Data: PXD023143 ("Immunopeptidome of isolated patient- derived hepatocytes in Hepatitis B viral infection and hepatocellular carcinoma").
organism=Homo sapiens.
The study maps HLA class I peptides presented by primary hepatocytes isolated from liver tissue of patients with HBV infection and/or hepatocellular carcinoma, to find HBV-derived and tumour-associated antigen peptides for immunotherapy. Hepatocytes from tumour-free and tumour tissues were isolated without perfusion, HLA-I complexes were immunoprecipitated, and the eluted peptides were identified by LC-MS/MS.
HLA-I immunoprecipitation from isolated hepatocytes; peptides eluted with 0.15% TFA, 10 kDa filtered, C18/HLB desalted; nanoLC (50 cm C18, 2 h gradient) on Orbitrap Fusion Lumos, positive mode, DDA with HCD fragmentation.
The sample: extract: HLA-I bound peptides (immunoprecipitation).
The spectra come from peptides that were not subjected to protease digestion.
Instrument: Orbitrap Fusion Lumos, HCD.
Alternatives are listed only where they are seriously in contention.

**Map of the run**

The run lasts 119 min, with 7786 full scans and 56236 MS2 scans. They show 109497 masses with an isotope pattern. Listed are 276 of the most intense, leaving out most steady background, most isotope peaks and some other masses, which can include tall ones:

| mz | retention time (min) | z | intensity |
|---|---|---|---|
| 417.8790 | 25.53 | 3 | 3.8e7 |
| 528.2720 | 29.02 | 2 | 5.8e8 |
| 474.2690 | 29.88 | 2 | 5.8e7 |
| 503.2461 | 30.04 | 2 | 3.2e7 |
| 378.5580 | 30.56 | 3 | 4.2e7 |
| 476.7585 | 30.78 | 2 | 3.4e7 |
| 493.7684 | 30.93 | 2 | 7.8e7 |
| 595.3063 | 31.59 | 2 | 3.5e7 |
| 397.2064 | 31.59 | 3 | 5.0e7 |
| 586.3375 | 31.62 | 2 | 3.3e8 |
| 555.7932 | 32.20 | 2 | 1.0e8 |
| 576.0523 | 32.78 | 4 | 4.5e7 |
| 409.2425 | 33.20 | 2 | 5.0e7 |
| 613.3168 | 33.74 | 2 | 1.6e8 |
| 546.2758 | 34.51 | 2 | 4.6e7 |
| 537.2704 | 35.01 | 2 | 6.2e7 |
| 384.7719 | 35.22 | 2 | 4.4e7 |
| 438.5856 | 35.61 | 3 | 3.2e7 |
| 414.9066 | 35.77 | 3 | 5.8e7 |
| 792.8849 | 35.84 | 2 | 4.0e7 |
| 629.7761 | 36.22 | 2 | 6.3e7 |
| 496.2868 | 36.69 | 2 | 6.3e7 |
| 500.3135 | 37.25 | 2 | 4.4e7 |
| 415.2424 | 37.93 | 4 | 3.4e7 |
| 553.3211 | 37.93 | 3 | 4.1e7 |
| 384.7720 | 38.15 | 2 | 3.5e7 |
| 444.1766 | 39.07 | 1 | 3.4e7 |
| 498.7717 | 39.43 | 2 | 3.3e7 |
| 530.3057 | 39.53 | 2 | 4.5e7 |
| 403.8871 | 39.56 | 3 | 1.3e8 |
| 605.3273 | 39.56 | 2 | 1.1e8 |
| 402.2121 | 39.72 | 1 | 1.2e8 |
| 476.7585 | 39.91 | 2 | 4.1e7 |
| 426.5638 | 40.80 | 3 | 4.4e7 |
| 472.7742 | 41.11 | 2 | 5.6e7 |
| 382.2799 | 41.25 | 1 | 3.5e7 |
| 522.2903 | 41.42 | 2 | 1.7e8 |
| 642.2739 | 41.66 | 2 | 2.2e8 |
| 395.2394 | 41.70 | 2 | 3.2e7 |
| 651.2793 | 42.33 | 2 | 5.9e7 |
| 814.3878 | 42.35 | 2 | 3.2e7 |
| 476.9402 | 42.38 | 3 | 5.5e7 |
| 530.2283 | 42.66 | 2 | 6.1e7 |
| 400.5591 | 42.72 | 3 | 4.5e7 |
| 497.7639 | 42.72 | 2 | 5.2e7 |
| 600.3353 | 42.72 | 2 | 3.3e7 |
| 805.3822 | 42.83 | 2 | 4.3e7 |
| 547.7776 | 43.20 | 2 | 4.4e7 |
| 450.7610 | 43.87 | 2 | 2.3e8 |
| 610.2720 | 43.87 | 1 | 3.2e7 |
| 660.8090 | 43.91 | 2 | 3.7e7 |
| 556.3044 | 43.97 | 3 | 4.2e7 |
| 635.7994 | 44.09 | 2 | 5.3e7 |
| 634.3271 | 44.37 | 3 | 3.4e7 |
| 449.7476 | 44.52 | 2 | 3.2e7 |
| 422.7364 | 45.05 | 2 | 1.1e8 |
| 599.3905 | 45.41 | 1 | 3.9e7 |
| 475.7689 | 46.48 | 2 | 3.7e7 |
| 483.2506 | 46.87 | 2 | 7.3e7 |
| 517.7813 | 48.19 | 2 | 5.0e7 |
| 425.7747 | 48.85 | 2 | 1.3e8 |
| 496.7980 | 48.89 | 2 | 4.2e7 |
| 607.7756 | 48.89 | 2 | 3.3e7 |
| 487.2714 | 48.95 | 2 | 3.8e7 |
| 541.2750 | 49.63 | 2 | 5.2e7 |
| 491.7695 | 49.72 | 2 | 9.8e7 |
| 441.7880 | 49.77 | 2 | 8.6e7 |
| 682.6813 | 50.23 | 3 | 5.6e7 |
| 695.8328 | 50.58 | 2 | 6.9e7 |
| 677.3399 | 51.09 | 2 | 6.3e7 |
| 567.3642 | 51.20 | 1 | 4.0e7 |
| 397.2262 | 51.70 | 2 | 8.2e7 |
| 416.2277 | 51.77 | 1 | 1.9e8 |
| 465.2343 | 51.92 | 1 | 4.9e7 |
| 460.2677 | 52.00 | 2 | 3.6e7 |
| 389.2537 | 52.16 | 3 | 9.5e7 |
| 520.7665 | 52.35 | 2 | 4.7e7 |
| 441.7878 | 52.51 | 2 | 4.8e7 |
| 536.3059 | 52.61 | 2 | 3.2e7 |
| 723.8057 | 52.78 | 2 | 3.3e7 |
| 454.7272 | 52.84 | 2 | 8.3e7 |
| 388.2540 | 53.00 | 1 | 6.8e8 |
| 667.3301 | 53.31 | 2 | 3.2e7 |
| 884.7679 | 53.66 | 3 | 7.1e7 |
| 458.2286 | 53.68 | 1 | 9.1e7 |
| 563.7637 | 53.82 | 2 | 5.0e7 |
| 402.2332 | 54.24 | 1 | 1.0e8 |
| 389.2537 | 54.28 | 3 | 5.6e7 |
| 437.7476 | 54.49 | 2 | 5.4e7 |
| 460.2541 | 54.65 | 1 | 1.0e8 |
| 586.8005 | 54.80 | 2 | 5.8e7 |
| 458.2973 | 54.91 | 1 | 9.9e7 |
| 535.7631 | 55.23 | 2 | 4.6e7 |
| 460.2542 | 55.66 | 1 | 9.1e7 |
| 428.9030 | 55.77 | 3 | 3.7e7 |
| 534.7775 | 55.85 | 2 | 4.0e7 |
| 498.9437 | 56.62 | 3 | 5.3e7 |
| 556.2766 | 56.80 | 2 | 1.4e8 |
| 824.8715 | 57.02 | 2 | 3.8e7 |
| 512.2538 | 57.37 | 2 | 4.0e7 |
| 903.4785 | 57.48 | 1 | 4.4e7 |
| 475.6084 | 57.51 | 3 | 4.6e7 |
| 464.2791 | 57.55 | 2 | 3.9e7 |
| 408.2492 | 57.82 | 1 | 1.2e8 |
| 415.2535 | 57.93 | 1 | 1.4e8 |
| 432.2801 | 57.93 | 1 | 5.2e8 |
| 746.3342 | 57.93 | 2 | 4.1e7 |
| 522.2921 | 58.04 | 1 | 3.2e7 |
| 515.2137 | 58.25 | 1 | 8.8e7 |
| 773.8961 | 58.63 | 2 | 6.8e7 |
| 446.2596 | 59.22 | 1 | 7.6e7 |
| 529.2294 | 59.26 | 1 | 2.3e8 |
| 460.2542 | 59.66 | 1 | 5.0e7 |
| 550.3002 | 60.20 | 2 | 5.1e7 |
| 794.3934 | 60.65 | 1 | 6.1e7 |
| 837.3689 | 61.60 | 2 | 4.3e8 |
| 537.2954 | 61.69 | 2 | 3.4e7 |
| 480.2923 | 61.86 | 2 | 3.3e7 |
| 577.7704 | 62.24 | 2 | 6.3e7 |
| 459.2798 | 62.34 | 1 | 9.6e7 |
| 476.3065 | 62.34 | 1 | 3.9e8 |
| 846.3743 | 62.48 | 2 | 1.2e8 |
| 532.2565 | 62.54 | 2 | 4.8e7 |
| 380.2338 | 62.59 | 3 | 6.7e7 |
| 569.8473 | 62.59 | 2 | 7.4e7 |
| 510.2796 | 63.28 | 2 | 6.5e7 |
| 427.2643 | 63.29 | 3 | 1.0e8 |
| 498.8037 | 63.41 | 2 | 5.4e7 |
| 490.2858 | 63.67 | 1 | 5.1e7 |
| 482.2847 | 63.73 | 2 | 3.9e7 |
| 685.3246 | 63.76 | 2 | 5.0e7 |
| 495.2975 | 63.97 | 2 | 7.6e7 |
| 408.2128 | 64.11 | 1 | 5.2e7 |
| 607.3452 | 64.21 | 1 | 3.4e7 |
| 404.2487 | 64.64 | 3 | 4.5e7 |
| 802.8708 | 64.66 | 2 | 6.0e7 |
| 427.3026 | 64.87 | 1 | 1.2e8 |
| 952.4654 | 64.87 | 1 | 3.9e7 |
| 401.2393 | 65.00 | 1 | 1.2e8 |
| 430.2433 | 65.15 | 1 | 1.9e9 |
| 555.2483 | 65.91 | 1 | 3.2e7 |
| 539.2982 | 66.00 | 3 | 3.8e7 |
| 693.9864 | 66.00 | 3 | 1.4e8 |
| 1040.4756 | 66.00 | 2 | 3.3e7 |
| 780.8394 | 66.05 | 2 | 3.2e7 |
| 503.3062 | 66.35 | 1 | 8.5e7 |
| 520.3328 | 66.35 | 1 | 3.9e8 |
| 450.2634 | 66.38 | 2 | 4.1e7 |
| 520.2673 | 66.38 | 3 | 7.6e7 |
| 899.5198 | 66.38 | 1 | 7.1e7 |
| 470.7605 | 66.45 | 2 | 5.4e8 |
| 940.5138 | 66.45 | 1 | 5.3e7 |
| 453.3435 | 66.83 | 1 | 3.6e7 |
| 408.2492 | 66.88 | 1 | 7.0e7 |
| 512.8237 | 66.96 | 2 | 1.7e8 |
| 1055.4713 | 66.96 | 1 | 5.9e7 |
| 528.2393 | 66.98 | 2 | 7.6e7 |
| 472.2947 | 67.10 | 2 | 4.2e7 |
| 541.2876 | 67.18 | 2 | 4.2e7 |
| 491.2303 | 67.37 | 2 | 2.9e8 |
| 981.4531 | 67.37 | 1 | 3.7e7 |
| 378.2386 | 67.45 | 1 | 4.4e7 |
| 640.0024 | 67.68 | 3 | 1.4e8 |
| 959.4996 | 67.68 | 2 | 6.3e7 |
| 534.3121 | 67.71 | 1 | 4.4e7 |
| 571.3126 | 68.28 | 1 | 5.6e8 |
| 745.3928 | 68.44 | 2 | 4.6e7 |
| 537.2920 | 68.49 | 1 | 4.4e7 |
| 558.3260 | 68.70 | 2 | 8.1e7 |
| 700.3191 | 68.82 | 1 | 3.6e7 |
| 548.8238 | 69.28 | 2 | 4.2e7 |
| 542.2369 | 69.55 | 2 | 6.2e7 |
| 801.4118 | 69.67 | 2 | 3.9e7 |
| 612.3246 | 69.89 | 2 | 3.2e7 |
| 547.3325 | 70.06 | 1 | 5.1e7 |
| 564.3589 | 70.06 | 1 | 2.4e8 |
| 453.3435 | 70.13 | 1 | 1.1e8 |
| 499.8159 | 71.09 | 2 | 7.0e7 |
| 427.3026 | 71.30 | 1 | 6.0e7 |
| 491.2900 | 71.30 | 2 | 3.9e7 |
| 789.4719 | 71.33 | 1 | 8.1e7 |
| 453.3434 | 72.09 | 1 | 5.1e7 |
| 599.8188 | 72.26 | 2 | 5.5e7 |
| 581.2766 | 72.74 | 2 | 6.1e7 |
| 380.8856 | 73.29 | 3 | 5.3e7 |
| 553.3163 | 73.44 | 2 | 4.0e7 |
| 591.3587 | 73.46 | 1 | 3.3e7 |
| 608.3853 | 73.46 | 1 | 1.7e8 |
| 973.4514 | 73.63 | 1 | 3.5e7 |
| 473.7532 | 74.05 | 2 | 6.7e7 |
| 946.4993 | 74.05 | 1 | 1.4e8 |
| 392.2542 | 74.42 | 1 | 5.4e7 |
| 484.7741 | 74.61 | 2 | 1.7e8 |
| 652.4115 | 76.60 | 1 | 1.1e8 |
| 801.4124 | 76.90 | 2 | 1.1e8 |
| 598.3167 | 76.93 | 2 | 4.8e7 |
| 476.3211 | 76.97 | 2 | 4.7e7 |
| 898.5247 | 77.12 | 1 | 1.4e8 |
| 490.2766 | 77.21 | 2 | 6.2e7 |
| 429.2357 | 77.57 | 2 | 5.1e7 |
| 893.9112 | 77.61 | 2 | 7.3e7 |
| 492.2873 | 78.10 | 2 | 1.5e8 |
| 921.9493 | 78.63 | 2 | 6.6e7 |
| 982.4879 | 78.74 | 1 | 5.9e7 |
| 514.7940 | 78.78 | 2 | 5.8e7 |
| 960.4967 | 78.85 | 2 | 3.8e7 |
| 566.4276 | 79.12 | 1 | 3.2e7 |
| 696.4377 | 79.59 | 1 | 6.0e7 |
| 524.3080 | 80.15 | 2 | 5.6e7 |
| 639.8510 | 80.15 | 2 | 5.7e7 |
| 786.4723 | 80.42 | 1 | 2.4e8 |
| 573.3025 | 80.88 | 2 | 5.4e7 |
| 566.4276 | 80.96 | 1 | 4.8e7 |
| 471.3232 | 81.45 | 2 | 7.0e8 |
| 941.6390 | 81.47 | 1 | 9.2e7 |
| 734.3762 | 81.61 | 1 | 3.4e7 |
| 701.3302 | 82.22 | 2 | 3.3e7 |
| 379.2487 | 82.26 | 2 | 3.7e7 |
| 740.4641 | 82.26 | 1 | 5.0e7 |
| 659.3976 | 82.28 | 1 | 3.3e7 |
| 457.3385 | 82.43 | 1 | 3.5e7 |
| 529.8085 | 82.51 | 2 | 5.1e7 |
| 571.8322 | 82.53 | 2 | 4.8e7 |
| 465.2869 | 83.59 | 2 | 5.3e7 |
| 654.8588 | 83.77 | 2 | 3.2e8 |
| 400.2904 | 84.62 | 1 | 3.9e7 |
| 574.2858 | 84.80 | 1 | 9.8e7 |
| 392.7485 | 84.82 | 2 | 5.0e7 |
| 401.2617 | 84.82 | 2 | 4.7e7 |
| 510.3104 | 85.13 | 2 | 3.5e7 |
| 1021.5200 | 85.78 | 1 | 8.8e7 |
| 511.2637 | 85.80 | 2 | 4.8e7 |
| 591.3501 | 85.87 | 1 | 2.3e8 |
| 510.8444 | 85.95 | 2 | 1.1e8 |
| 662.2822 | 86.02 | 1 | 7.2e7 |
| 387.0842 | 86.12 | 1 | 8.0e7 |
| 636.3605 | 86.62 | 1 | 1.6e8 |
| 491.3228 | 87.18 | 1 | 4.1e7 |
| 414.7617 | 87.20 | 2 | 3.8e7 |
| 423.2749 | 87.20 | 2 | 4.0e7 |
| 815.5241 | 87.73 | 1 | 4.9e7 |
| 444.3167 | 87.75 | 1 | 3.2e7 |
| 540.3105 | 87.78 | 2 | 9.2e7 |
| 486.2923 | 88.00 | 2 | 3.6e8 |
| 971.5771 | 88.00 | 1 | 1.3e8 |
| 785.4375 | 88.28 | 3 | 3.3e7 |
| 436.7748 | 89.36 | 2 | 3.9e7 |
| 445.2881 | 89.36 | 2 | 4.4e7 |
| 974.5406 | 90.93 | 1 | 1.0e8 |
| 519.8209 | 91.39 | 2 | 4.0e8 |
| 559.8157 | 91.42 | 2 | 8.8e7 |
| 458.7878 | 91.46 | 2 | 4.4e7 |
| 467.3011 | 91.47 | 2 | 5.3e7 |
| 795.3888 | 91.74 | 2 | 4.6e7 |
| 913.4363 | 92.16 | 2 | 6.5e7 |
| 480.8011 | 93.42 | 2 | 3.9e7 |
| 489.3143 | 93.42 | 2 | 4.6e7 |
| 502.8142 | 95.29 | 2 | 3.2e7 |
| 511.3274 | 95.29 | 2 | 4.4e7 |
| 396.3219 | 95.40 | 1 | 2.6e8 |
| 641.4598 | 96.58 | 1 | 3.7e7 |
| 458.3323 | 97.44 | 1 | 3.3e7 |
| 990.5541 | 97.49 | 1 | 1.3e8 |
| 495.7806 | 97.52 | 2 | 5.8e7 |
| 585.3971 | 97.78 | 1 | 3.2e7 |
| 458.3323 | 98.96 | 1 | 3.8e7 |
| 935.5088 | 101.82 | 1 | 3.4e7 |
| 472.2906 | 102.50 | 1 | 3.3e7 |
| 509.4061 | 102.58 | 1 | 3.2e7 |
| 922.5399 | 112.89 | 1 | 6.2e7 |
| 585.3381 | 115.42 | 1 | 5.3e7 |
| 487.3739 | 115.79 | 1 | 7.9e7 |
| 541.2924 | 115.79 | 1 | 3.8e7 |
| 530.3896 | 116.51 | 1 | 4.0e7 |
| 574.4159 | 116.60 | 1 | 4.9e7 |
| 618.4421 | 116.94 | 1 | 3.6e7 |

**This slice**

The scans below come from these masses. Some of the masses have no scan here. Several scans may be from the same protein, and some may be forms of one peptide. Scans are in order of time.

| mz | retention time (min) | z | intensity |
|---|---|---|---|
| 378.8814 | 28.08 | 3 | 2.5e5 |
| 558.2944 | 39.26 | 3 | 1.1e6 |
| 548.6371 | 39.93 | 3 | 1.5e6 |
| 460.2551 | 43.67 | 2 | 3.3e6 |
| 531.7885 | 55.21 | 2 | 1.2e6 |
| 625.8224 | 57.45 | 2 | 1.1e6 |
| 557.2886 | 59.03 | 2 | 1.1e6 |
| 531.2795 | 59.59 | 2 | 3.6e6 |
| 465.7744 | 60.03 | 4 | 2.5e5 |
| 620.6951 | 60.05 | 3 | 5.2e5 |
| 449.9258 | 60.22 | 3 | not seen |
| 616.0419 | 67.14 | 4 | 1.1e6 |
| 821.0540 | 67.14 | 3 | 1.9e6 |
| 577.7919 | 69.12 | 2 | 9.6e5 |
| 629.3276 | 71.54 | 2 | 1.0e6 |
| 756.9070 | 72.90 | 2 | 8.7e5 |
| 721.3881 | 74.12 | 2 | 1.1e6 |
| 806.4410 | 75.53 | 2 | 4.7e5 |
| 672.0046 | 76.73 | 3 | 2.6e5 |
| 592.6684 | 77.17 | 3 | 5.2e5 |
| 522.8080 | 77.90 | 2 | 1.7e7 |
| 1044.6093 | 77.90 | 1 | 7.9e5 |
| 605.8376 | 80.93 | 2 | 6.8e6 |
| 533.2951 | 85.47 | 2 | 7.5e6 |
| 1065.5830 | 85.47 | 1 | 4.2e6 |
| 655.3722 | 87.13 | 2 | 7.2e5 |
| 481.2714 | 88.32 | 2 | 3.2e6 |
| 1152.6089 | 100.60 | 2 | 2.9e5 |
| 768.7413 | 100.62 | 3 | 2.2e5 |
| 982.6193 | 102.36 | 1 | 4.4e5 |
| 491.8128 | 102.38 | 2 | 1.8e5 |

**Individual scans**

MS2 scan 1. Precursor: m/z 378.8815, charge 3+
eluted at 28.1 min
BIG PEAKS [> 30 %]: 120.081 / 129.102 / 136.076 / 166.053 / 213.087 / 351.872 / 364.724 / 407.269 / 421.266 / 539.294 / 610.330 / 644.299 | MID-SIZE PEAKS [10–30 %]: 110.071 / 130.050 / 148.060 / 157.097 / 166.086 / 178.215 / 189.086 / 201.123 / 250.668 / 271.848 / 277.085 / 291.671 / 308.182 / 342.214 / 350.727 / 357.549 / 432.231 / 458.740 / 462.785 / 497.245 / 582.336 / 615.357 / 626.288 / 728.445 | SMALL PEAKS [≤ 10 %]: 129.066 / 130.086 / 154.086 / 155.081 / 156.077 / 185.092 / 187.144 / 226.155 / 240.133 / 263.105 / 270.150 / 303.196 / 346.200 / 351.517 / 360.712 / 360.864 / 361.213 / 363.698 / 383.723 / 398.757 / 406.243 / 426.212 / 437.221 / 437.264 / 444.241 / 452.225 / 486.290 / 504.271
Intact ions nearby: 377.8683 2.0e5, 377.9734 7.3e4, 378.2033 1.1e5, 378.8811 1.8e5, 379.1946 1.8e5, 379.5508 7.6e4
Possible identities:
  RSKKDLIQM(+15.99) (0.90)
Fragment ions:
166.053	y1
250.668	b4^2
615.357	b5
308.182	b5^2
728.445	b6
364.724	b6^2
421.266	b7^2
277.085	y2-NH3
357.549	p-CH4SO^3

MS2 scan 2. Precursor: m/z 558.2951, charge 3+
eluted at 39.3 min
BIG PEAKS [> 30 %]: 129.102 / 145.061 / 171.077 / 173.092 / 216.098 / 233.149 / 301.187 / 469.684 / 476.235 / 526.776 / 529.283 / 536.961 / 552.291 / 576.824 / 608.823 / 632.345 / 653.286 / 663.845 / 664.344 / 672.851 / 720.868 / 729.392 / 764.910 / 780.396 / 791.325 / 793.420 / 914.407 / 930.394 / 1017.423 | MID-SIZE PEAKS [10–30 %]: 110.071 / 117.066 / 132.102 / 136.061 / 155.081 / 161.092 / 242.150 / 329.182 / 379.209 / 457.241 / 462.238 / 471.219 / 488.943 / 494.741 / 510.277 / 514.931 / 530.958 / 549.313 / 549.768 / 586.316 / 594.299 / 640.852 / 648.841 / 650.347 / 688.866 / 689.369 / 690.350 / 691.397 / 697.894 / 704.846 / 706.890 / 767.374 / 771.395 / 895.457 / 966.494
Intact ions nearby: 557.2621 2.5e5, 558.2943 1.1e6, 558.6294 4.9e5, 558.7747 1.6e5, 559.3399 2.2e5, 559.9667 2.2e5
Possible identities:
  SGAIQHLAGM(+15.99)KDSKTI (0.99)
Fragment ions:
132.102	y1
233.149	y2
691.397	y6
895.457	y8
966.494	y9
608.823	y11^2
672.851	y12^2
729.392	y13^2
764.910	y14^2
510.277	y14^3
793.420	y15^2
529.283	y15^3
145.061	b2
216.098	b3
329.182	b4
457.241	b5
594.299	b6
720.868	b14^2
771.395	b15^2
576.824	y11-CH4SO^2
640.852	y12-CH4SO^2
663.845	y12-H2O^2
664.344	y12-NH3^2
689.369	b7-H2O
690.350	b7-NH3
117.066	a2
301.187	a4
536.961	p-CH4SO^3
552.291	p-H2O^3
242.150	int(IQ)
379.209	int(IQH)
110.071	Imm-H

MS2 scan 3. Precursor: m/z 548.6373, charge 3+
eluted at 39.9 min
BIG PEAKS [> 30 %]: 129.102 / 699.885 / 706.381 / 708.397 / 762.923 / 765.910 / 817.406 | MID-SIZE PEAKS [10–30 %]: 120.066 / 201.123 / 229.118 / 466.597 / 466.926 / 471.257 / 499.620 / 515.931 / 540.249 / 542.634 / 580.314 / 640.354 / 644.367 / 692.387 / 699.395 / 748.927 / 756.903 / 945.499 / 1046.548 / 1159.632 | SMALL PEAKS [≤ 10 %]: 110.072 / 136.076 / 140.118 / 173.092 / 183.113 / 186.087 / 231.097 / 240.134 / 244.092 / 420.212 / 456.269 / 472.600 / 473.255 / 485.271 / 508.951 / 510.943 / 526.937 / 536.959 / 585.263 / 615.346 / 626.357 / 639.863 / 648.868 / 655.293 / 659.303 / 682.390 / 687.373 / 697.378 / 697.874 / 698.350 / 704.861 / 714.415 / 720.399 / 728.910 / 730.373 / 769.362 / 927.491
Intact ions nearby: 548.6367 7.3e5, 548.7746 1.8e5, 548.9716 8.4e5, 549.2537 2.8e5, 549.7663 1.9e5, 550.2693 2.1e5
Possible identities:
  LDQKLTKSDRPELT (0.99)
Fragment ions:
120.066	y1
615.346	y5
730.373	y6
817.406	y7
945.499	y8
473.255	y8^2
1046.548	y9
1159.632	y10
580.314	y10^2
644.367	y11^2
708.397	y12^2
472.600	y12^3
765.910	y13^2
510.943	y13^3
229.118	b2
485.271	b4
706.381	b12^2
762.923	b13^2
927.491	y8-H2O
699.885	y12-NH3^2
756.903	y13-H2O^2
697.378	b12-H2O^2
697.874	b12-NH3^2
201.123	a2
542.634	p-H2O^3
244.092	int(DQ)

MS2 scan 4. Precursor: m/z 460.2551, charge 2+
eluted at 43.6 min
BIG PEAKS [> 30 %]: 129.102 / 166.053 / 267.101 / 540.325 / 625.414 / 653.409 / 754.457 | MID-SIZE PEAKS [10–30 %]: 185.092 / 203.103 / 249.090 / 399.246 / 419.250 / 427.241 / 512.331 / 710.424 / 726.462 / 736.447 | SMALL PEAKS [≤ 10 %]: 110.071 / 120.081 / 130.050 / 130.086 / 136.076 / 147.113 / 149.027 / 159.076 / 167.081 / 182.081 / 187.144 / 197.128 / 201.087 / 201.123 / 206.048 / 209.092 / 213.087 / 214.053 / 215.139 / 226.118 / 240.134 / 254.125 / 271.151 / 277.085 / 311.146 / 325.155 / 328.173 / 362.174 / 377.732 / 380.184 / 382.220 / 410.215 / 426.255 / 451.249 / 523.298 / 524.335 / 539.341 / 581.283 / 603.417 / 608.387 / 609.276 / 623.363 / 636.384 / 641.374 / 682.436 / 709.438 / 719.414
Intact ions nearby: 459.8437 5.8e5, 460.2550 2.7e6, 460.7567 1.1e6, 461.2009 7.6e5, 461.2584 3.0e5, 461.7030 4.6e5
Possible identities:
  NRGVIITM(+15.99) (0.99)
Fragment ions:
166.053	y1
267.101	y2
380.184	y3
271.151	b2
328.173	b3
427.241	b4
540.325	b5
653.409	b6
754.457	b7
377.732	b7^2
203.103	y2-CH4SO
249.090	y2-H2O
362.174	y3-H2O
254.125	b2-NH3
311.146	b3-NH3
410.215	b4-NH3
523.298	b5-NH3
636.384	b6-NH3
736.447	b7-H2O
399.246	a4
512.331	a5
625.414	a6
726.462	a7
451.249	p-H2O^2
187.144	int(IT-CO)
197.128	int(IT-H2O)
215.139	int(IT)

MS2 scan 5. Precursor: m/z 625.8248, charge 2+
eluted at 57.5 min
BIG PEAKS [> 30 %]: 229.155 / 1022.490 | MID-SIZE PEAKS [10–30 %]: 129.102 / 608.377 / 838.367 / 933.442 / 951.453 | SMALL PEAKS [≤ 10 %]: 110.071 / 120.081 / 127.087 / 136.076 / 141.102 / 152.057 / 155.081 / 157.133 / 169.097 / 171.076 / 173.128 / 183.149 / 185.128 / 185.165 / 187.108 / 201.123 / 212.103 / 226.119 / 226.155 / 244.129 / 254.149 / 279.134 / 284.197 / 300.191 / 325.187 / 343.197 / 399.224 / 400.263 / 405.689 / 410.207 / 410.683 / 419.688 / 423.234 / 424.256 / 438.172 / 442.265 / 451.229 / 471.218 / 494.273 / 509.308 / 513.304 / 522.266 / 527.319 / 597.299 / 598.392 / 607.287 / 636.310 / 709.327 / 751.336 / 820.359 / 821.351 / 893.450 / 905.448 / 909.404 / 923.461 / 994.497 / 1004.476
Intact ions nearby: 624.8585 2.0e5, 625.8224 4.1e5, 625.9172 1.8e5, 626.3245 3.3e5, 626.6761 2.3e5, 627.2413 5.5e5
Possible identities:
  IAEHANDSLAPI (0.98)
Fragment ions:
229.155	y2
300.191	y3
185.128	b2
451.229	b4
522.266	b5
636.310	b6
751.336	b7
838.367	b8
419.688	b8^2
951.453	b9
1022.490	b10
820.359	b8-H2O
410.683	b8-H2O^2
933.442	b9-H2O
1004.476	b10-H2O
157.133	a2
423.234	a4
494.273	a5
923.461	a9
994.497	a10
141.102	int(AP-CO)
169.097	int(AP)
173.128	int(SL-CO)
201.123	int(SL)
438.172	int(HAND)
110.071	Imm-H

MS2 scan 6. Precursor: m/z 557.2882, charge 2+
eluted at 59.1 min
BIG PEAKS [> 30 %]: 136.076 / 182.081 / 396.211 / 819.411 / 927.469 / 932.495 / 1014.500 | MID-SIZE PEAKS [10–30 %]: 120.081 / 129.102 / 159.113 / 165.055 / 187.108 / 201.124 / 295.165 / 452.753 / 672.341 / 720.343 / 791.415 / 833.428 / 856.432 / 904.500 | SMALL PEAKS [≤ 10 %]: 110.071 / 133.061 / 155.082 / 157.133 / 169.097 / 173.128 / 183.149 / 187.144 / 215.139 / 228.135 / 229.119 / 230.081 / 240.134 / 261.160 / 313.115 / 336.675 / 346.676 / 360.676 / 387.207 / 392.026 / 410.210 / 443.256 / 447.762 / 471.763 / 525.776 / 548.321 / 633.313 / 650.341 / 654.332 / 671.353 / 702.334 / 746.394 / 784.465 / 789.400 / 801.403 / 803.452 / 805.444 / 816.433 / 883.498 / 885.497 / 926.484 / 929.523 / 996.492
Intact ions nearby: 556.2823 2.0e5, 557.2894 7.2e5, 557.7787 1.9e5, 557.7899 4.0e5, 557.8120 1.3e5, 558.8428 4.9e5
Possible identities:
  VSAGRNSFLY (0.99)
Fragment ions:
182.081	y1
295.165	y2
856.432	y7
927.469	y8
1014.500	y9
187.108	b2
672.341	b7
336.675	b7^2
819.411	b8
410.210	b8^2
932.495	b9
996.492	y9-H2O
169.097	b2-H2O
240.134	b3-H2O
654.332	b7-H2O
801.403	b8-H2O
159.113	a2
791.415	a8
904.500	a9
261.160	int(FL)
120.081	Imm-F
136.076	Imm-Y

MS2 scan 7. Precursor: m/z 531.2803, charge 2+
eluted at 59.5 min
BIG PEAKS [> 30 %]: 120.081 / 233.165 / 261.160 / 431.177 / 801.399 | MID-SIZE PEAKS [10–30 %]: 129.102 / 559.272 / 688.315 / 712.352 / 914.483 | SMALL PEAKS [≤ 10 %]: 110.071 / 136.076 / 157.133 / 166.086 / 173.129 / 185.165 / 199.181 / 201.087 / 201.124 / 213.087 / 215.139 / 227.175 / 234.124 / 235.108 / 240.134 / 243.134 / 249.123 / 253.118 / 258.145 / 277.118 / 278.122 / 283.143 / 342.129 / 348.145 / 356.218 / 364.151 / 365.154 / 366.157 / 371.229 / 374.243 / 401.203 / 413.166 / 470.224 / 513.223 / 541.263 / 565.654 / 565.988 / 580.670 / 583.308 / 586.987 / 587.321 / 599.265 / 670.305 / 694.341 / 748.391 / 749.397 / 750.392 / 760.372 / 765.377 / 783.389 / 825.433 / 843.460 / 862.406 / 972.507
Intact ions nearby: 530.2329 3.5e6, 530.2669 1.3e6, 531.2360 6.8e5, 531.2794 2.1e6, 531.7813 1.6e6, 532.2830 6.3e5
Possible identities:
  FLLEKPDEA (0.99)
Fragment ions:
431.177	y4
559.272	y5
688.315	y6
801.399	y7
401.203	y7^2
914.483	y8
261.160	b2
374.243	b3
843.460	b7
972.507	b8
201.087	y2-H2O
413.166	y4-H2O
541.263	y5-H2O
670.305	y6-H2O
783.389	y7-H2O
233.165	a2
199.181	int(LL-CO)
213.087	int(PD)
215.139	int(LE-CO)
227.175	int(LL)
240.134	int(EK-H2O)
243.134	int(LE)
258.145	int(EK)
342.129	int(PDE)
356.218	int(LLE)
371.229	int(LEK)
470.224	int(EKPD)
120.081	Imm-F

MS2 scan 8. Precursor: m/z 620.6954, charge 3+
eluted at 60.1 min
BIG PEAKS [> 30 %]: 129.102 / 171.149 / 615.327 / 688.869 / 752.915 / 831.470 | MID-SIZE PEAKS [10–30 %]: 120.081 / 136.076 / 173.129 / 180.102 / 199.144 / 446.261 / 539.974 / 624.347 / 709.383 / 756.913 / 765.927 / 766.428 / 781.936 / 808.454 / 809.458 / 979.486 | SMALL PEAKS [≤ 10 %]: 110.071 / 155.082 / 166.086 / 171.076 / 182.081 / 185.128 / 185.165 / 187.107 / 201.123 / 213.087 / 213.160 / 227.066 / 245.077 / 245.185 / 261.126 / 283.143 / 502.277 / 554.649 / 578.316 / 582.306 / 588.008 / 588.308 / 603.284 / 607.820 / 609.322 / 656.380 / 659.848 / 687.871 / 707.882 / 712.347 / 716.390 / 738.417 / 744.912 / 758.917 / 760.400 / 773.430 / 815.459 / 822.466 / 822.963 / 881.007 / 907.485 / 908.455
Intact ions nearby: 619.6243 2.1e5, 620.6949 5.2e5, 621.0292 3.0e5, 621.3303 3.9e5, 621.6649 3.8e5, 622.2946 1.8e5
Possible identities:
  VVVSGGRGLKSGENFKLL (0.90)
Fragment ions:
245.185	y2
907.485	y8
738.417	y14^2
781.936	y15^2
831.470	y16^2
554.649	y16^3
881.007	y17^2
199.144	b2
808.454	b16^2
773.430	y15-NH3^2
822.466	y16-H2O^2
822.963	y16-NH3^2
171.149	a2
120.081	Imm-F

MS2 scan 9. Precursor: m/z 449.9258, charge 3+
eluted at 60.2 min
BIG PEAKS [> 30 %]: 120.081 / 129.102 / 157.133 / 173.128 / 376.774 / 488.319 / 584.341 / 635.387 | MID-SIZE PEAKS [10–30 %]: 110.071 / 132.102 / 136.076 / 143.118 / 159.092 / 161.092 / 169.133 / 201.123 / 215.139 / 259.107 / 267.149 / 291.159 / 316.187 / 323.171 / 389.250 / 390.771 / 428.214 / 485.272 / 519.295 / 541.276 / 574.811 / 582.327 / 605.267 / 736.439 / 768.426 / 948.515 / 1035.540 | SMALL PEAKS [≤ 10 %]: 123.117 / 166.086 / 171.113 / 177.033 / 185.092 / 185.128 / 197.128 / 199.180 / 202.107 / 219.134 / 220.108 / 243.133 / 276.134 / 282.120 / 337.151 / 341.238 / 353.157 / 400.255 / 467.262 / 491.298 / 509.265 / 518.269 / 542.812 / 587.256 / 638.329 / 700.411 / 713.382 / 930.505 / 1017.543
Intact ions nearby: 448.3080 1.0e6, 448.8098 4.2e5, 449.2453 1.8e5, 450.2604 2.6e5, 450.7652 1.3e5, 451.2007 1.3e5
Possible identities:
  AIKSPDTFVRTI (0.99)
Fragment ions:
132.102	y1
389.250	y3
488.319	y4
635.387	y5
736.439	y6
948.515	y8
1035.540	y9
582.327	y10^2
185.128	b2
400.255	b4
713.382	b7
215.139	y2-H2O
930.505	y8-H2O
1017.543	y9-H2O
157.133	a2
428.214	int(KSPD)
120.081	Imm-F

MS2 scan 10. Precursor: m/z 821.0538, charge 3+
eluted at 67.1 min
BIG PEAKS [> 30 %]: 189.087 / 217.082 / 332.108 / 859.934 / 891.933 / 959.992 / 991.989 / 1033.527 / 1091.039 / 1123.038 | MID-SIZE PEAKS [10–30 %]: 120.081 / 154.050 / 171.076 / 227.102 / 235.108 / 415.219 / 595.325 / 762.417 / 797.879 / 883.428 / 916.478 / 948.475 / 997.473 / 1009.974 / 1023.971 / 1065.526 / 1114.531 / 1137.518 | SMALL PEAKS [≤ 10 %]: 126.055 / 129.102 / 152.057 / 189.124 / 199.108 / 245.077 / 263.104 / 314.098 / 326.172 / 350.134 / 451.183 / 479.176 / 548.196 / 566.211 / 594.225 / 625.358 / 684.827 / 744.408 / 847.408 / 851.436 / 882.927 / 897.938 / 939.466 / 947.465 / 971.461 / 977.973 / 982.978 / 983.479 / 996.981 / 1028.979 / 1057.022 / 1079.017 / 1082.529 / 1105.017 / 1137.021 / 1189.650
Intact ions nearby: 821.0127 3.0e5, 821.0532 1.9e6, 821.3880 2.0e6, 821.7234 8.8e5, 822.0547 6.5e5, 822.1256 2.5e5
Possible identities:
  SEDFSLPAYM(+15.99)DRRDHPLPEVA (0.99)
Fragment ions:
189.124	y2
415.219	y4
625.358	y6
762.417	y7
1189.650	y10
595.325	y10^2
891.933	y15^2
948.475	y16^2
991.989	y17^2
1065.526	y18^2
1123.038	y19^2
217.082	b2
332.108	b3
479.176	b4
566.211	b5
1023.971	b17^2
1137.021	b19^2
744.408	y7-H2O
859.934	y15-CH4SO^2
882.927	y15-H2O^2
883.428	y15-NH3^2
916.478	y16-CH4SO^2
939.466	y16-H2O^2
959.992	y17-CH4SO^2
982.978	y17-H2O^2
983.479	y17-NH3^2
1033.527	y18-CH4SO^2
1057.022	y18-NH3^2
1091.039	y19-CH4SO^2
1114.531	y19-NH3^2
314.098	b3-H2O
548.196	b5-H2O
189.087	a2
451.183	a4
199.108	int(PE-CO)
227.102	int(PE)
235.108	int(FS)
245.077	int(ED)
263.104	int(DF)
326.172	int(PEV)
350.134	int(DFS)
594.225	int(PAYM(+15.99)D)
120.081	Imm-F
1137.518	b19^2+i

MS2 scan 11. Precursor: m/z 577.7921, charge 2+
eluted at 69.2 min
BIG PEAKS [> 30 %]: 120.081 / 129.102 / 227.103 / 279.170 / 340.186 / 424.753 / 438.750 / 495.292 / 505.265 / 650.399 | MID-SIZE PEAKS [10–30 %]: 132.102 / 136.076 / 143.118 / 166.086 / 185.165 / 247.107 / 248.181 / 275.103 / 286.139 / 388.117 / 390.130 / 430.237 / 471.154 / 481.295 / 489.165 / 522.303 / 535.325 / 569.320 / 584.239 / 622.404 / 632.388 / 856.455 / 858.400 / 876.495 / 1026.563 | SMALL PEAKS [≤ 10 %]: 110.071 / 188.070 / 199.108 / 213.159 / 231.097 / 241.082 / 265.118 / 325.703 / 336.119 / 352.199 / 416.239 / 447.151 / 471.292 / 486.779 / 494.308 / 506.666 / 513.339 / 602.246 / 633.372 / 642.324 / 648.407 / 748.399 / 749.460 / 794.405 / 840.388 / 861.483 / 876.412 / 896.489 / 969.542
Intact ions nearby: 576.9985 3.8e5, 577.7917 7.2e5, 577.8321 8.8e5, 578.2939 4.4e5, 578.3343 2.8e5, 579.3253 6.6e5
Possible identities:
  EEM(+15.99)TLKQFL (0.99)
Fragment ions:
132.102	y1
279.170	y2
535.325	y4
648.407	y5
749.460	y6
896.489	y7
876.412	b7
241.082	b2-H2O
388.117	b3-H2O
489.165	b4-H2O
602.246	b5-H2O
858.400	b7-H2O
231.097	a2
120.081	Imm-F
Likely also present: KGITLHPELF [z=2] - y1 166.086, y4 505.265, b5 513.339, y5 642.324, b6 650.399, y7 856.455, b8 876.495, y8 969.542, y9 1026.563

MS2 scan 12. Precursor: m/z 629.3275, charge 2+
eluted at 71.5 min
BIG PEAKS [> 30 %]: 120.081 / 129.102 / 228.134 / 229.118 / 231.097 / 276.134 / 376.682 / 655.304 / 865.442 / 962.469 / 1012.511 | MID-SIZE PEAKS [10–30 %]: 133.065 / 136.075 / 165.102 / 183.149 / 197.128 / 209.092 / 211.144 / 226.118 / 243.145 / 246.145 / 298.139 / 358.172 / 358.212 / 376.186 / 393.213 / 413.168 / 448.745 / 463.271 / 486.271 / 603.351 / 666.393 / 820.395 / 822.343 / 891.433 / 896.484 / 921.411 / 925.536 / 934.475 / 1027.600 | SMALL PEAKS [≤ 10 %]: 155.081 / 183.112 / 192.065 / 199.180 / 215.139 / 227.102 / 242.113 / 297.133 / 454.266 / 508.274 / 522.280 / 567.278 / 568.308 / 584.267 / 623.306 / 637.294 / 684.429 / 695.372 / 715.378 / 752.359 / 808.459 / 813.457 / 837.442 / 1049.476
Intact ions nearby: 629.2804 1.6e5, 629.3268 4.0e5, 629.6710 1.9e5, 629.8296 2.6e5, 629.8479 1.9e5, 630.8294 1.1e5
Possible identities:
  NKDPEAPIFQV (0.99)
Fragment ions:
246.145	y2
393.213	y3
603.351	y5
243.145	b2
358.172	b3
584.267	b5
655.304	b6
752.359	b7
376.682	b7^2
865.442	b8
1012.511	b9
228.134	y2-H2O
229.118	y2-NH3
376.186	y3-NH3
226.118	b2-NH3
637.294	b6-H2O
837.442	a8
183.149	int(PI-CO)
209.092	int(PE-H2O)
211.144	int(PI)
227.102	int(PE)
276.134	int(FQ)
298.139	int(PEA)
358.212	int(PIF)
413.168	int(DPEA)
486.271	int(PIFQ)
508.274	int(PEAPI)
120.081	Imm-F
Likely also present: SFRVSQDAAPGSPLDKLV [z=3] - y6 684.429, b7 820.395, b8 891.433, y9 925.536, b9 962.469

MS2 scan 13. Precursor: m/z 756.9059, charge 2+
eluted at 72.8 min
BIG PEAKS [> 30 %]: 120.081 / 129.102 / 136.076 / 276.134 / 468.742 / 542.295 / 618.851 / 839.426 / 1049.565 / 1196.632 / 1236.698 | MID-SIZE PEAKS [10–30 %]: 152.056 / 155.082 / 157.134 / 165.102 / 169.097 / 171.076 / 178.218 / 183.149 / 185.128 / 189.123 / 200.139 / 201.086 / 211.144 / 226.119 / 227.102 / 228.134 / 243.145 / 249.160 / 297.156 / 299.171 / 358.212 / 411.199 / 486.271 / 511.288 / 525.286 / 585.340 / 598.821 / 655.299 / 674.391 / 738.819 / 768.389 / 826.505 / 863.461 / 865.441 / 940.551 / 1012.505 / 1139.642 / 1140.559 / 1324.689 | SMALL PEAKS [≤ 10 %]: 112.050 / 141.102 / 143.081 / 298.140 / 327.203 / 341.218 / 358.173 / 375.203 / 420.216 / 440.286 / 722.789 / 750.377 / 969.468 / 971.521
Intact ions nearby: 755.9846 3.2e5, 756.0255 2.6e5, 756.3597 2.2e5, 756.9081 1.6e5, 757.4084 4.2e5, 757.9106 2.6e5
Possible identities:
  AINKDPEAPIFQVA (0.99)
Fragment ions:
189.123	y2
674.391	y6
971.521	y9
185.128	b2
299.171	b3
542.295	b5
768.389	b7
839.426	b8
420.216	b8^2
468.742	b9^2
1049.565	b10
525.286	b10^2
1196.632	b11
598.821	b11^2
1324.689	b12
750.377	b7-H2O
157.134	a2
141.102	int(AP-CO)
169.097	int(AP)
183.149	int(PI-CO)
200.139	int(IN-CO)
201.086	int(EA)
211.144	int(PI)
227.102	int(PE)
228.134	int(IN)
243.145	int(NK)
276.134	int(FQ)
298.140	int(PEA)
358.173	int(NKD)
358.212	int(PIF)
375.203	int(FQV)
486.271	int(PIFQ)
585.340	int(PIFQV)
120.081	Imm-F

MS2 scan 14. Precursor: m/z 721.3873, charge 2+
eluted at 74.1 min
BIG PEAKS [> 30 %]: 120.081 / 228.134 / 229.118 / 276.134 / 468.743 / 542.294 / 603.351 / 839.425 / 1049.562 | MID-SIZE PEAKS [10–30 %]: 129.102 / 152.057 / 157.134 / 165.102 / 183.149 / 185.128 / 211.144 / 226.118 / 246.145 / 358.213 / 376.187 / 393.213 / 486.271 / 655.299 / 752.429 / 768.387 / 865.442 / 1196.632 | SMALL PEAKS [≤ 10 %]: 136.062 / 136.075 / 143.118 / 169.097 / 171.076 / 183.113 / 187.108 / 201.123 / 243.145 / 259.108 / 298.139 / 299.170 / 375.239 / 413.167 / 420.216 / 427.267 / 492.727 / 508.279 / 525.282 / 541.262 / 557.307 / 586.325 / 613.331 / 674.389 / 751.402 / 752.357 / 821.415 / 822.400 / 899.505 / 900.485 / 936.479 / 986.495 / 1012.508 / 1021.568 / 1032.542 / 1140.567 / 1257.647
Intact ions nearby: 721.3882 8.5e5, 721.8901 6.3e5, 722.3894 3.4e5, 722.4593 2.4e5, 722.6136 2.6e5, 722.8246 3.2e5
Relative to scan 13, this peptide measures about 71.04 Da lighter. Shared peaks include scan 13's b5, b7, b8, b8^2, b9^2, b10, b10^2 and b11. Shifted by that mass: scan 13's y6 to 603.351 (y5 here), y9 to 900.485 (y8 here).
Possible identities:
  AINKDPEAPIFQV (0.99)
Fragment ions:
246.145	y2
393.213	y3
603.351	y5
674.389	y6
900.485	y8
1257.647	y11
185.128	b2
299.170	b3
427.267	b4
542.294	b5
768.387	b7
839.425	b8
420.216	b8^2
936.479	b9
468.743	b9^2
1049.562	b10
525.282	b10^2
1196.632	b11
228.134	y2-H2O
229.118	y2-NH3
376.187	y3-NH3
586.325	y5-NH3
821.415	b8-H2O
822.400	b8-NH3
1032.542	b10-NH3
157.134	a2
1021.568	a10
169.097	int(AP)
183.149	int(PI-CO)
211.144	int(PI)
243.145	int(NK)
276.134	int(FQ)
298.139	int(PEA)
358.213	int(PIF)
413.167	int(DPEA)
486.271	int(PIFQ)
508.279	int(PEAPI)
120.081	Imm-F

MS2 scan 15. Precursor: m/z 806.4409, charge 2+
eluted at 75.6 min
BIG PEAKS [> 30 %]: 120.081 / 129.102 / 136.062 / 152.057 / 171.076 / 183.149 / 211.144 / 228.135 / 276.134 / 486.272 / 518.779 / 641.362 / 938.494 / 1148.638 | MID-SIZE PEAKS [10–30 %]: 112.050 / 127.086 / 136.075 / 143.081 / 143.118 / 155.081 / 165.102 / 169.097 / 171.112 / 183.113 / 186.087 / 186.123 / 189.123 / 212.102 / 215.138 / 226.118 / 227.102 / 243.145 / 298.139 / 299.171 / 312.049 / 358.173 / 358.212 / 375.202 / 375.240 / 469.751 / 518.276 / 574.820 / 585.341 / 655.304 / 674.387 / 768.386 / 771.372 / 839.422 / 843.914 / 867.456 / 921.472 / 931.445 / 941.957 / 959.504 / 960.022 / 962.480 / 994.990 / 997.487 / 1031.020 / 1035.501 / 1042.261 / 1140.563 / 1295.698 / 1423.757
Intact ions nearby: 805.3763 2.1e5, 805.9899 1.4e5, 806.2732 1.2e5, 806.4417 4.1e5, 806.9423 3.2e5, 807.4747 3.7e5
Against scan 13, this peptide measures about 99.07 Da heavier. Shared peaks include that scan's y2 and y6. Moved by the same mass, divided by the ion's charge: scan 13's b5 to 641.362 (b6 here), b7 to 867.456 (b8 here), b8 to 938.494 (b9 here), b8^2 to 469.751 (b9^2 here), b9^2 to 518.276 (b10^2 here).
Possible identities:
  VAINKDPEAPIFQVA (0.99)
Fragment ions:
189.123	y2
674.387	y6
171.112	b2
641.362	b6
867.456	b8
938.494	b9
469.751	b9^2
518.276	b10^2
1148.638	b11
574.820	b11^2
1295.698	b12
1423.757	b13
299.171	y3-H2O
921.472	b9-NH3
143.118	a2
298.139	int(PEA)
358.173	int(NKD)
358.212	int(PIF)
375.202	int(FQV)
486.272	int(PIFQ)
585.341	int(PIFQV)
120.081	Imm-F
518.779	b10^2+i

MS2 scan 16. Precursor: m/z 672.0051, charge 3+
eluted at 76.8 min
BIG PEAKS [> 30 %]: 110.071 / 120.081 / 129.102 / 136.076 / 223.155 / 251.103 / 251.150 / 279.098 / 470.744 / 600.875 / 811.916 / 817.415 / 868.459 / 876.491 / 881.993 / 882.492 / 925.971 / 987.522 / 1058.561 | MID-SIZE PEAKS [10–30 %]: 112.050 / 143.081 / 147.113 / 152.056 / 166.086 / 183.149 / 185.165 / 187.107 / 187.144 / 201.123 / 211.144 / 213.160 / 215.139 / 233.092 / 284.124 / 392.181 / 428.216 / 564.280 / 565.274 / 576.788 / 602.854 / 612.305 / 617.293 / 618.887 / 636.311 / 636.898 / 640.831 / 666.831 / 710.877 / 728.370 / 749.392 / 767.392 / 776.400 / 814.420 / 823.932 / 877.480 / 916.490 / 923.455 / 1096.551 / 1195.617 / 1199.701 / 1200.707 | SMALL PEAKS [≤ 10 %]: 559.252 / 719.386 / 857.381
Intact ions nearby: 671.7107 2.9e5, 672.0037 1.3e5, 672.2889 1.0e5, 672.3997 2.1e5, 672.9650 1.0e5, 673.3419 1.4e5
Possible identities:
  YDLADQLHAAVGASRAAVDA (0.90)
Fragment ions:
817.415	y9
916.490	y10
987.522	y11
1058.561	y12
1195.617	y13
776.400	y16^2
811.916	y17^2
868.459	y18^2
925.971	y19^2
279.098	b2
392.181	b3
428.216	y5-H2O
767.392	y16-H2O^2
251.103	a2
110.071	Imm-H
136.076	Imm-Y

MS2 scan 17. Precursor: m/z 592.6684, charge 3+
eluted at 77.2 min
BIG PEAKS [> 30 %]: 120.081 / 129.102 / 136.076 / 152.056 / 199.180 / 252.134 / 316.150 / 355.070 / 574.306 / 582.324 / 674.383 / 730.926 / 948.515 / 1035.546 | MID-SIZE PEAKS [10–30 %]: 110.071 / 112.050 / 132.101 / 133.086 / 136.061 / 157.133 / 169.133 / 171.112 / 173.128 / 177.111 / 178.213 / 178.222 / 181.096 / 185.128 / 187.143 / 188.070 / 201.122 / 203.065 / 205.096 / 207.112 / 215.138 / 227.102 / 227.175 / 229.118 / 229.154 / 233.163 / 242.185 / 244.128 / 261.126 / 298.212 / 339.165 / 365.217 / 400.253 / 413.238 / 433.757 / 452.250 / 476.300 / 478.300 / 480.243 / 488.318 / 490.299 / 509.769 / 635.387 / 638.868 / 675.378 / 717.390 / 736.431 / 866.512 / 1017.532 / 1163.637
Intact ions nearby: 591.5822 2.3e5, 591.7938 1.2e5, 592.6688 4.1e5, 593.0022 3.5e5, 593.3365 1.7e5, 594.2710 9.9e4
Compared with scan 9, this peptide measures about 428.23 Da heavier. Shared peaks include that scan's y1, y4, y5, y6, y8, y9 and y10^2.
Possible identities:
  SDIIAIKSPDTFVRTI (0.99)
Fragment ions:
132.101	y1
488.318	y4
635.387	y5
736.431	y6
948.515	y8
1035.546	y9
1163.637	y10
582.324	y10^2
638.868	y11^2
674.383	y12^2
730.926	y13^2
203.065	b2
316.150	b3
215.138	y2-H2O
1017.532	y9-H2O
509.769	y9-NH3^2
298.212	int(IIA)
400.253	int(AIKS)
413.238	int(DIIA)
120.081	Imm-F

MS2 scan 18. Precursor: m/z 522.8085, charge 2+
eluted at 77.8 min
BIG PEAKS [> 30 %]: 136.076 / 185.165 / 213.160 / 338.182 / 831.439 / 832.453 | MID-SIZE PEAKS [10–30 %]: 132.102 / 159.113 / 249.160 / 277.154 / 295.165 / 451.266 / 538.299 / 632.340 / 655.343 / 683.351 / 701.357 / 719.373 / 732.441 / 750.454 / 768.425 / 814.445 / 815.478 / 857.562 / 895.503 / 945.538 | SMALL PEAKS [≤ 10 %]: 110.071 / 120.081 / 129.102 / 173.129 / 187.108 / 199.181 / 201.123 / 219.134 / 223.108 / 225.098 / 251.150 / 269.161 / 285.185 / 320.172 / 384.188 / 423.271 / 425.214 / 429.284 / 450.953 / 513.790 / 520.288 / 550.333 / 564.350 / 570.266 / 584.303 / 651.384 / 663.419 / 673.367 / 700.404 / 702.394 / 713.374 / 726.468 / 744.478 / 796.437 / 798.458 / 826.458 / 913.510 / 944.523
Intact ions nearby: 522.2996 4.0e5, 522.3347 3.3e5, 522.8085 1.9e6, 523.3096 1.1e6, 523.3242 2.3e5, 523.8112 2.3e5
Possible identities:
  VLLSHLSYL (0.99)
Fragment ions:
132.102	y1
295.165	y2
632.340	y5
719.373	y6
832.453	y7
945.538	y8
213.160	b2
550.333	b5
663.419	b6
750.454	b7
913.510	b8
277.154	y2-H2O
701.357	y6-H2O
814.445	y7-H2O
732.441	b7-H2O
895.503	b8-H2O
185.165	a2
173.129	int(LS-CO)
201.123	int(LS)
225.098	int(SH)
251.150	int(HL)
320.172	int(LSH-H2O)
338.182	int(LSH)
425.214	int(SHLS)
451.266	int(LLSH)
110.071	Imm-H
136.076	Imm-Y

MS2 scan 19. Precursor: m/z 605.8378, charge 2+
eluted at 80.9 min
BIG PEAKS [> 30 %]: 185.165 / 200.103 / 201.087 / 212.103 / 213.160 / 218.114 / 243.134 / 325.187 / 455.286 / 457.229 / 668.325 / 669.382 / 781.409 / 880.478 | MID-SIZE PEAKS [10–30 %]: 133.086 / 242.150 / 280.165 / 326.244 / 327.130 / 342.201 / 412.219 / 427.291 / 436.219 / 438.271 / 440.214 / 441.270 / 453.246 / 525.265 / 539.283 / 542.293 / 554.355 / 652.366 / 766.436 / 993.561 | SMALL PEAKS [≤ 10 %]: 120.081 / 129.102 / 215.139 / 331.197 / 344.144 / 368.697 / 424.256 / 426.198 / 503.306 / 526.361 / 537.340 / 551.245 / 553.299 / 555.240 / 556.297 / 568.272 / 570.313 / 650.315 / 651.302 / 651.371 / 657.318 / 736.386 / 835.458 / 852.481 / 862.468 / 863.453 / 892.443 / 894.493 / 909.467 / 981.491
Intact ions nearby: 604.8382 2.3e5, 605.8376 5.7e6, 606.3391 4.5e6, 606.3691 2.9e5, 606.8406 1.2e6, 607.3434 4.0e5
Possible identities:
  LVLEVDPNIQA (0.99)
Fragment ions:
218.114	y2
331.197	y3
542.293	y5
657.318	y6
213.160	b2
326.244	b3
455.286	b4
554.355	b5
669.382	b6
766.436	b7
880.478	b8
993.561	b9
200.103	y2-H2O
201.087	y2-NH3
525.265	y5-NH3
981.491	y9-NH3
651.371	b6-H2O
862.468	b8-H2O
863.453	b8-NH3
185.165	a2
427.291	a4
526.361	a5
852.481	a8
212.103	int(PN)
215.139	int(LE-CO)
242.150	int(IQ)
243.134	int(LE)
325.187	int(PNI)
327.130	int(DPN)
342.201	int(VLE)
344.144	int(EVD)
426.198	int(VDPN)
440.214	int(DPNI)
441.270	int(VLEV)
453.246	int(PNIQ)
457.229	int(LEVD)

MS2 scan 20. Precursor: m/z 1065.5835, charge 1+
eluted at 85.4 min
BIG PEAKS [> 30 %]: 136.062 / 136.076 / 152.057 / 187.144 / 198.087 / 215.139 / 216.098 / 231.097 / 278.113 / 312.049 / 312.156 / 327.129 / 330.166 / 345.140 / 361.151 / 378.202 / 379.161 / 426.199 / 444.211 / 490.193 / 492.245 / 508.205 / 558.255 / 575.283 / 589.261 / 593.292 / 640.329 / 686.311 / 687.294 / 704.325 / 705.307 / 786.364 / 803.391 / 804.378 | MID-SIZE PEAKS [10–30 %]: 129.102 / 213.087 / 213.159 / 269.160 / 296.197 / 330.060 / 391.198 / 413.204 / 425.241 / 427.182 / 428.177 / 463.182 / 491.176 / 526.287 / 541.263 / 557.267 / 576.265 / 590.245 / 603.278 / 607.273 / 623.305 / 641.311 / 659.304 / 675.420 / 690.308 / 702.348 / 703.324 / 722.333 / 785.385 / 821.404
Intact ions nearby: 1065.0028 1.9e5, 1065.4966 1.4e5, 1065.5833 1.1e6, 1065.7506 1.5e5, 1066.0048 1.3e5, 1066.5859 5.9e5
Possible identities:
  TLYNTEVLL (0.99)
Fragment ions:
215.139	b2
378.202	b3
492.245	b4
593.292	b5
722.333	b6
821.404	b7
575.283	b5-H2O
576.265	b5-NH3
704.325	b6-H2O
705.307	b6-NH3
803.391	b7-H2O
804.378	b7-NH3
187.144	a2
312.156	int(TEV-H2O)
327.129	int(NTE-H2O)
330.166	int(TEV)
345.140	int(NTE)
361.151	int(YNT-H2O)
379.161	int(YNT)
391.198	int(LYN)
444.211	int(NTEV)
508.205	int(YNTE)
136.076	Imm-Y

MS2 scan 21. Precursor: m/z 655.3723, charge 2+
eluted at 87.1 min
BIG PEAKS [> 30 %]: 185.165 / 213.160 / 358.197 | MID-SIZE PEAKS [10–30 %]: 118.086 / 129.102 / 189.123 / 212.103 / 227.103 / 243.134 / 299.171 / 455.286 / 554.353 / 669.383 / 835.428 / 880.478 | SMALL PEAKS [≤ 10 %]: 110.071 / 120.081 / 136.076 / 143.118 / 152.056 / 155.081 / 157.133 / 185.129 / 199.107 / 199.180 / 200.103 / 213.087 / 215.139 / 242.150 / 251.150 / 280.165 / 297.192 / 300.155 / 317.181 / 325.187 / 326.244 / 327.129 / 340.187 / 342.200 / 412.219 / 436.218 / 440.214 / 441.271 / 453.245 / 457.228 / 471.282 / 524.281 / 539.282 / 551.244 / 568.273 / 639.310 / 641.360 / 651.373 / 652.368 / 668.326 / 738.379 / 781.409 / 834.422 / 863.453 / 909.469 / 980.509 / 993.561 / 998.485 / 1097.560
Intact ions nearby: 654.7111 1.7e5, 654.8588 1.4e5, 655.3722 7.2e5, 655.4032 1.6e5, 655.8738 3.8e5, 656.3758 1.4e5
Against scan 19, the neutral mass is about 99.07 Da heavier. Shared peaks include that scan's b2, b3, b4, b5, b6, b8 and b9. Moved by the same mass: scan 19's y2 to 317.181 (y3 here), y5 to 641.360 (y6 here).
Possible identities:
  LVLEVDPNIQAV (0.99)
Fragment ions:
118.086	y1
189.123	y2
317.181	y3
641.360	y6
213.160	b2
326.244	b3
455.286	b4
554.353	b5
669.383	b6
880.478	b8
993.561	b9
299.171	y3-H2O
300.155	y3-NH3
738.379	y7-H2O
651.373	b6-H2O
863.453	b8-NH3
185.165	a2
325.187	int(PNI)
327.129	int(DPN)
342.200	int(VLE)
440.214	int(DPNI)
441.271	int(VLEV)
453.245	int(PNIQ)
457.228	int(LEVD)
524.281	int(PNIQA)

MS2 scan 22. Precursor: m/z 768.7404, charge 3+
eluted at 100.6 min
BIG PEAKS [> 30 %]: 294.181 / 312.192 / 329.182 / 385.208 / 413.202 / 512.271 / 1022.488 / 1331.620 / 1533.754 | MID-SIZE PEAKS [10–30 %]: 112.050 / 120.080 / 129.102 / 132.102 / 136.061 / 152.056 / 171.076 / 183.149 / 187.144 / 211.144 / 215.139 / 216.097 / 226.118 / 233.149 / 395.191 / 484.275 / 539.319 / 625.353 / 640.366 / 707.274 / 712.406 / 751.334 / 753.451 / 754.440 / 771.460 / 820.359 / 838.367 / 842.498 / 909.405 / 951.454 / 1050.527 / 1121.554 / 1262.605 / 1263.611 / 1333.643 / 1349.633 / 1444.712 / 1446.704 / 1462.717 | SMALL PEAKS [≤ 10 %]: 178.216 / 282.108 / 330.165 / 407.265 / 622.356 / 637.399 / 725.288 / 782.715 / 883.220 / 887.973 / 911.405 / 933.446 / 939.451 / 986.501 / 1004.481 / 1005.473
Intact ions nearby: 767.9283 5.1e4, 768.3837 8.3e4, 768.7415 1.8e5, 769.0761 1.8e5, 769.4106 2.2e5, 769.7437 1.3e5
Possible identities:
  (-17.03)-QSTLVIAEHANDSLAPITLNTI (0.90)
Fragment ions:
132.102	y1
233.149	y2
771.460	y7
842.498	y8
413.202	b4
512.271	b5
625.353	b6
1262.605	b12
1349.633	b13
1462.717	b14
1533.754	b15
215.139	y2-H2O
329.182	y3-H2O
330.165	y3-NH3
753.451	y7-H2O
754.440	y7-NH3
887.973	y17-H2O^2
282.108	b3-H2O
395.191	b4-H2O
1331.620	b13-H2O
1444.712	b14-H2O
171.076	a2
385.208	a4
484.275	a5
183.149	int(PI-CO)
211.144	int(PI)
216.097	int(NT)
294.181	int(PIT-H2O)
312.192	int(PIT)
539.319	int(PITLN)
640.366	int(PITLNT)
1263.611	b12+i

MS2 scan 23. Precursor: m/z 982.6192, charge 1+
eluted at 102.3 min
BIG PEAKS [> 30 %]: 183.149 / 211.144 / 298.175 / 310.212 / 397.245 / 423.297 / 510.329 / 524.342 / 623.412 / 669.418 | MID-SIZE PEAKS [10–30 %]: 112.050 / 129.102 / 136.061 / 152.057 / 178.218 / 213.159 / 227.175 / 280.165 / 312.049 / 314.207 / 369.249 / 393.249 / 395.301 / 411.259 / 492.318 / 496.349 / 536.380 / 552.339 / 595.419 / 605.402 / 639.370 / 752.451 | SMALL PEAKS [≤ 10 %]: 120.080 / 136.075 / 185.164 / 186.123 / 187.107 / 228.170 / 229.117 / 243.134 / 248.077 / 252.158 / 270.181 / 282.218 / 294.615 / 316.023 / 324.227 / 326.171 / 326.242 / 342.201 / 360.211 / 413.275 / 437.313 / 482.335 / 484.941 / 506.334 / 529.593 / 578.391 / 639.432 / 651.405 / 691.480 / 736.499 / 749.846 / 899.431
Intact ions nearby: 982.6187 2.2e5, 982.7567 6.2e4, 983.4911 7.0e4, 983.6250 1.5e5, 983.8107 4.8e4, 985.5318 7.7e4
Possible identities:
  LLSPLVLEV (0.95)
Fragment ions:
360.211	y3
669.418	y6
227.175	b2
314.207	b3
411.259	b4
524.342	b5
623.412	b6
736.499	b7
229.117	y2-H2O
342.201	y3-H2O
651.405	y6-H2O
393.249	b4-H2O
506.334	b5-H2O
605.402	b6-H2O
496.349	a5
595.419	a6
280.165	int(LSP-H2O)
298.175	int(LSP)
310.212	int(PLV)
326.242	int(LVL)
397.245	int(SPLV)
423.297	int(PLVL)
552.339	int(PLVLE)

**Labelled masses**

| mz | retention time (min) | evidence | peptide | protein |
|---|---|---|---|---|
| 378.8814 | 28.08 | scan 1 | RSKKDLIQM(+15.99) | TOP2B |
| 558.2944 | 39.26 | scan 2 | SGAIQHLAGM(+15.99)KDSKTI | ETFA |
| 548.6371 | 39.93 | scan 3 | LDQKLTKSDRPELT | ETFA |
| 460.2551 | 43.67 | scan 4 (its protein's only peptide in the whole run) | NRGVIITM(+15.99) | ATP6V0E1 (or a close relative) (rests on one peptide) |
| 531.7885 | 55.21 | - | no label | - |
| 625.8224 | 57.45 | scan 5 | IAEHANDSLAPI | ETFA |
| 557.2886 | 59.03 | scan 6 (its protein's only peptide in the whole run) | VSAGRNSFLY | AFAP1L1 (rests on one peptide) |
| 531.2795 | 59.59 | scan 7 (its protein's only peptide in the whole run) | FLLEKPDEA | NUBP2 (rests on one peptide) |
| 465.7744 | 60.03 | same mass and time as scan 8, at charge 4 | VVVSGGRGLKSGENFKLL | ETFA |
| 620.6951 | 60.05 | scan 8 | VVVSGGRGLKSGENFKLL | ETFA |
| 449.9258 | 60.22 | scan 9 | AIKSPDTFVRTI | ETFA |
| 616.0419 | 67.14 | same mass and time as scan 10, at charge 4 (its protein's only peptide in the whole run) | SEDFSLPAYM(+15.99)DRRDHPLPEVA | COX4I1 (rests on one peptide) |
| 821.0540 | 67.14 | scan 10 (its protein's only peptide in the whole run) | SEDFSLPAYM(+15.99)DRRDHPLPEVA | COX4I1 (rests on one peptide) |
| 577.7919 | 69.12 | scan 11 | EEM(+15.99)TLKQFL | UBA1 |
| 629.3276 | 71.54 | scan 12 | NKDPEAPIFQV | ETFA |
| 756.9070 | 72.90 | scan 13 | AINKDPEAPIFQVA | ETFA |
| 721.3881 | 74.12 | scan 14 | AINKDPEAPIFQV | ETFA |
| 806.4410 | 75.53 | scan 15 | VAINKDPEAPIFQVA | ETFA |
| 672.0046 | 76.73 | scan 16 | YDLADQLHAAVGASRAAVDA | ETFA |
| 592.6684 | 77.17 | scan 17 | SDIIAIKSPDTFVRTI | ETFA |
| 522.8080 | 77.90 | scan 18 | VLLSHLSYL | FLI1 |
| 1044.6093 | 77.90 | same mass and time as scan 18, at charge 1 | VLLSHLSYL | FLI1 |
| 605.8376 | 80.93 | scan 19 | LVLEVDPNIQA | KRT8 (or a close relative) |
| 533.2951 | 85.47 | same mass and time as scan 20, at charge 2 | TLYNTEVLL | FLI1 |
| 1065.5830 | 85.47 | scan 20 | TLYNTEVLL | FLI1 |
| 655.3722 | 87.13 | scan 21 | LVLEVDPNIQAV | KRT8 (or a close relative) |
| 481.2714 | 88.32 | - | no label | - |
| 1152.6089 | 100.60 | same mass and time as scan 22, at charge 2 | (-17.03)-QSTLVIAEHANDSLAPITLNTI | ETFA |
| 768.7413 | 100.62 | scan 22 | (-17.03)-QSTLVIAEHANDSLAPITLNTI | ETFA |
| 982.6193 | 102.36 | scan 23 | LLSPLVLEV | KRT8 (or a close relative) |
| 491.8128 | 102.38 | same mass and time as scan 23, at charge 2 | LLSPLVLEV | KRT8 (or a close relative) |

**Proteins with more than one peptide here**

- Scans 2, 3, 5, 8, 9, 12, 13, 14, 15, 16, 17 and 22: 12 peptides of Electron transfer flavoprotein subunit alpha, mitochondrial (ETFA, P13804). These scans cover residues 20-41, 133-148, 200-213, 217-254 and 281-311 of its 333 residues.
- Scans 18 and 20: 2 peptides of Friend leukemia integration 1 transcription factor (FLI1, Q01543). These scans cover residues 180-194 of its 452 residues.
- Scans 19, 21 and 23: 3 peptides of Keratin, type II cytoskeletal 8 (KRT8, P05787). These scans cover residues 72-87 of its 483 residues.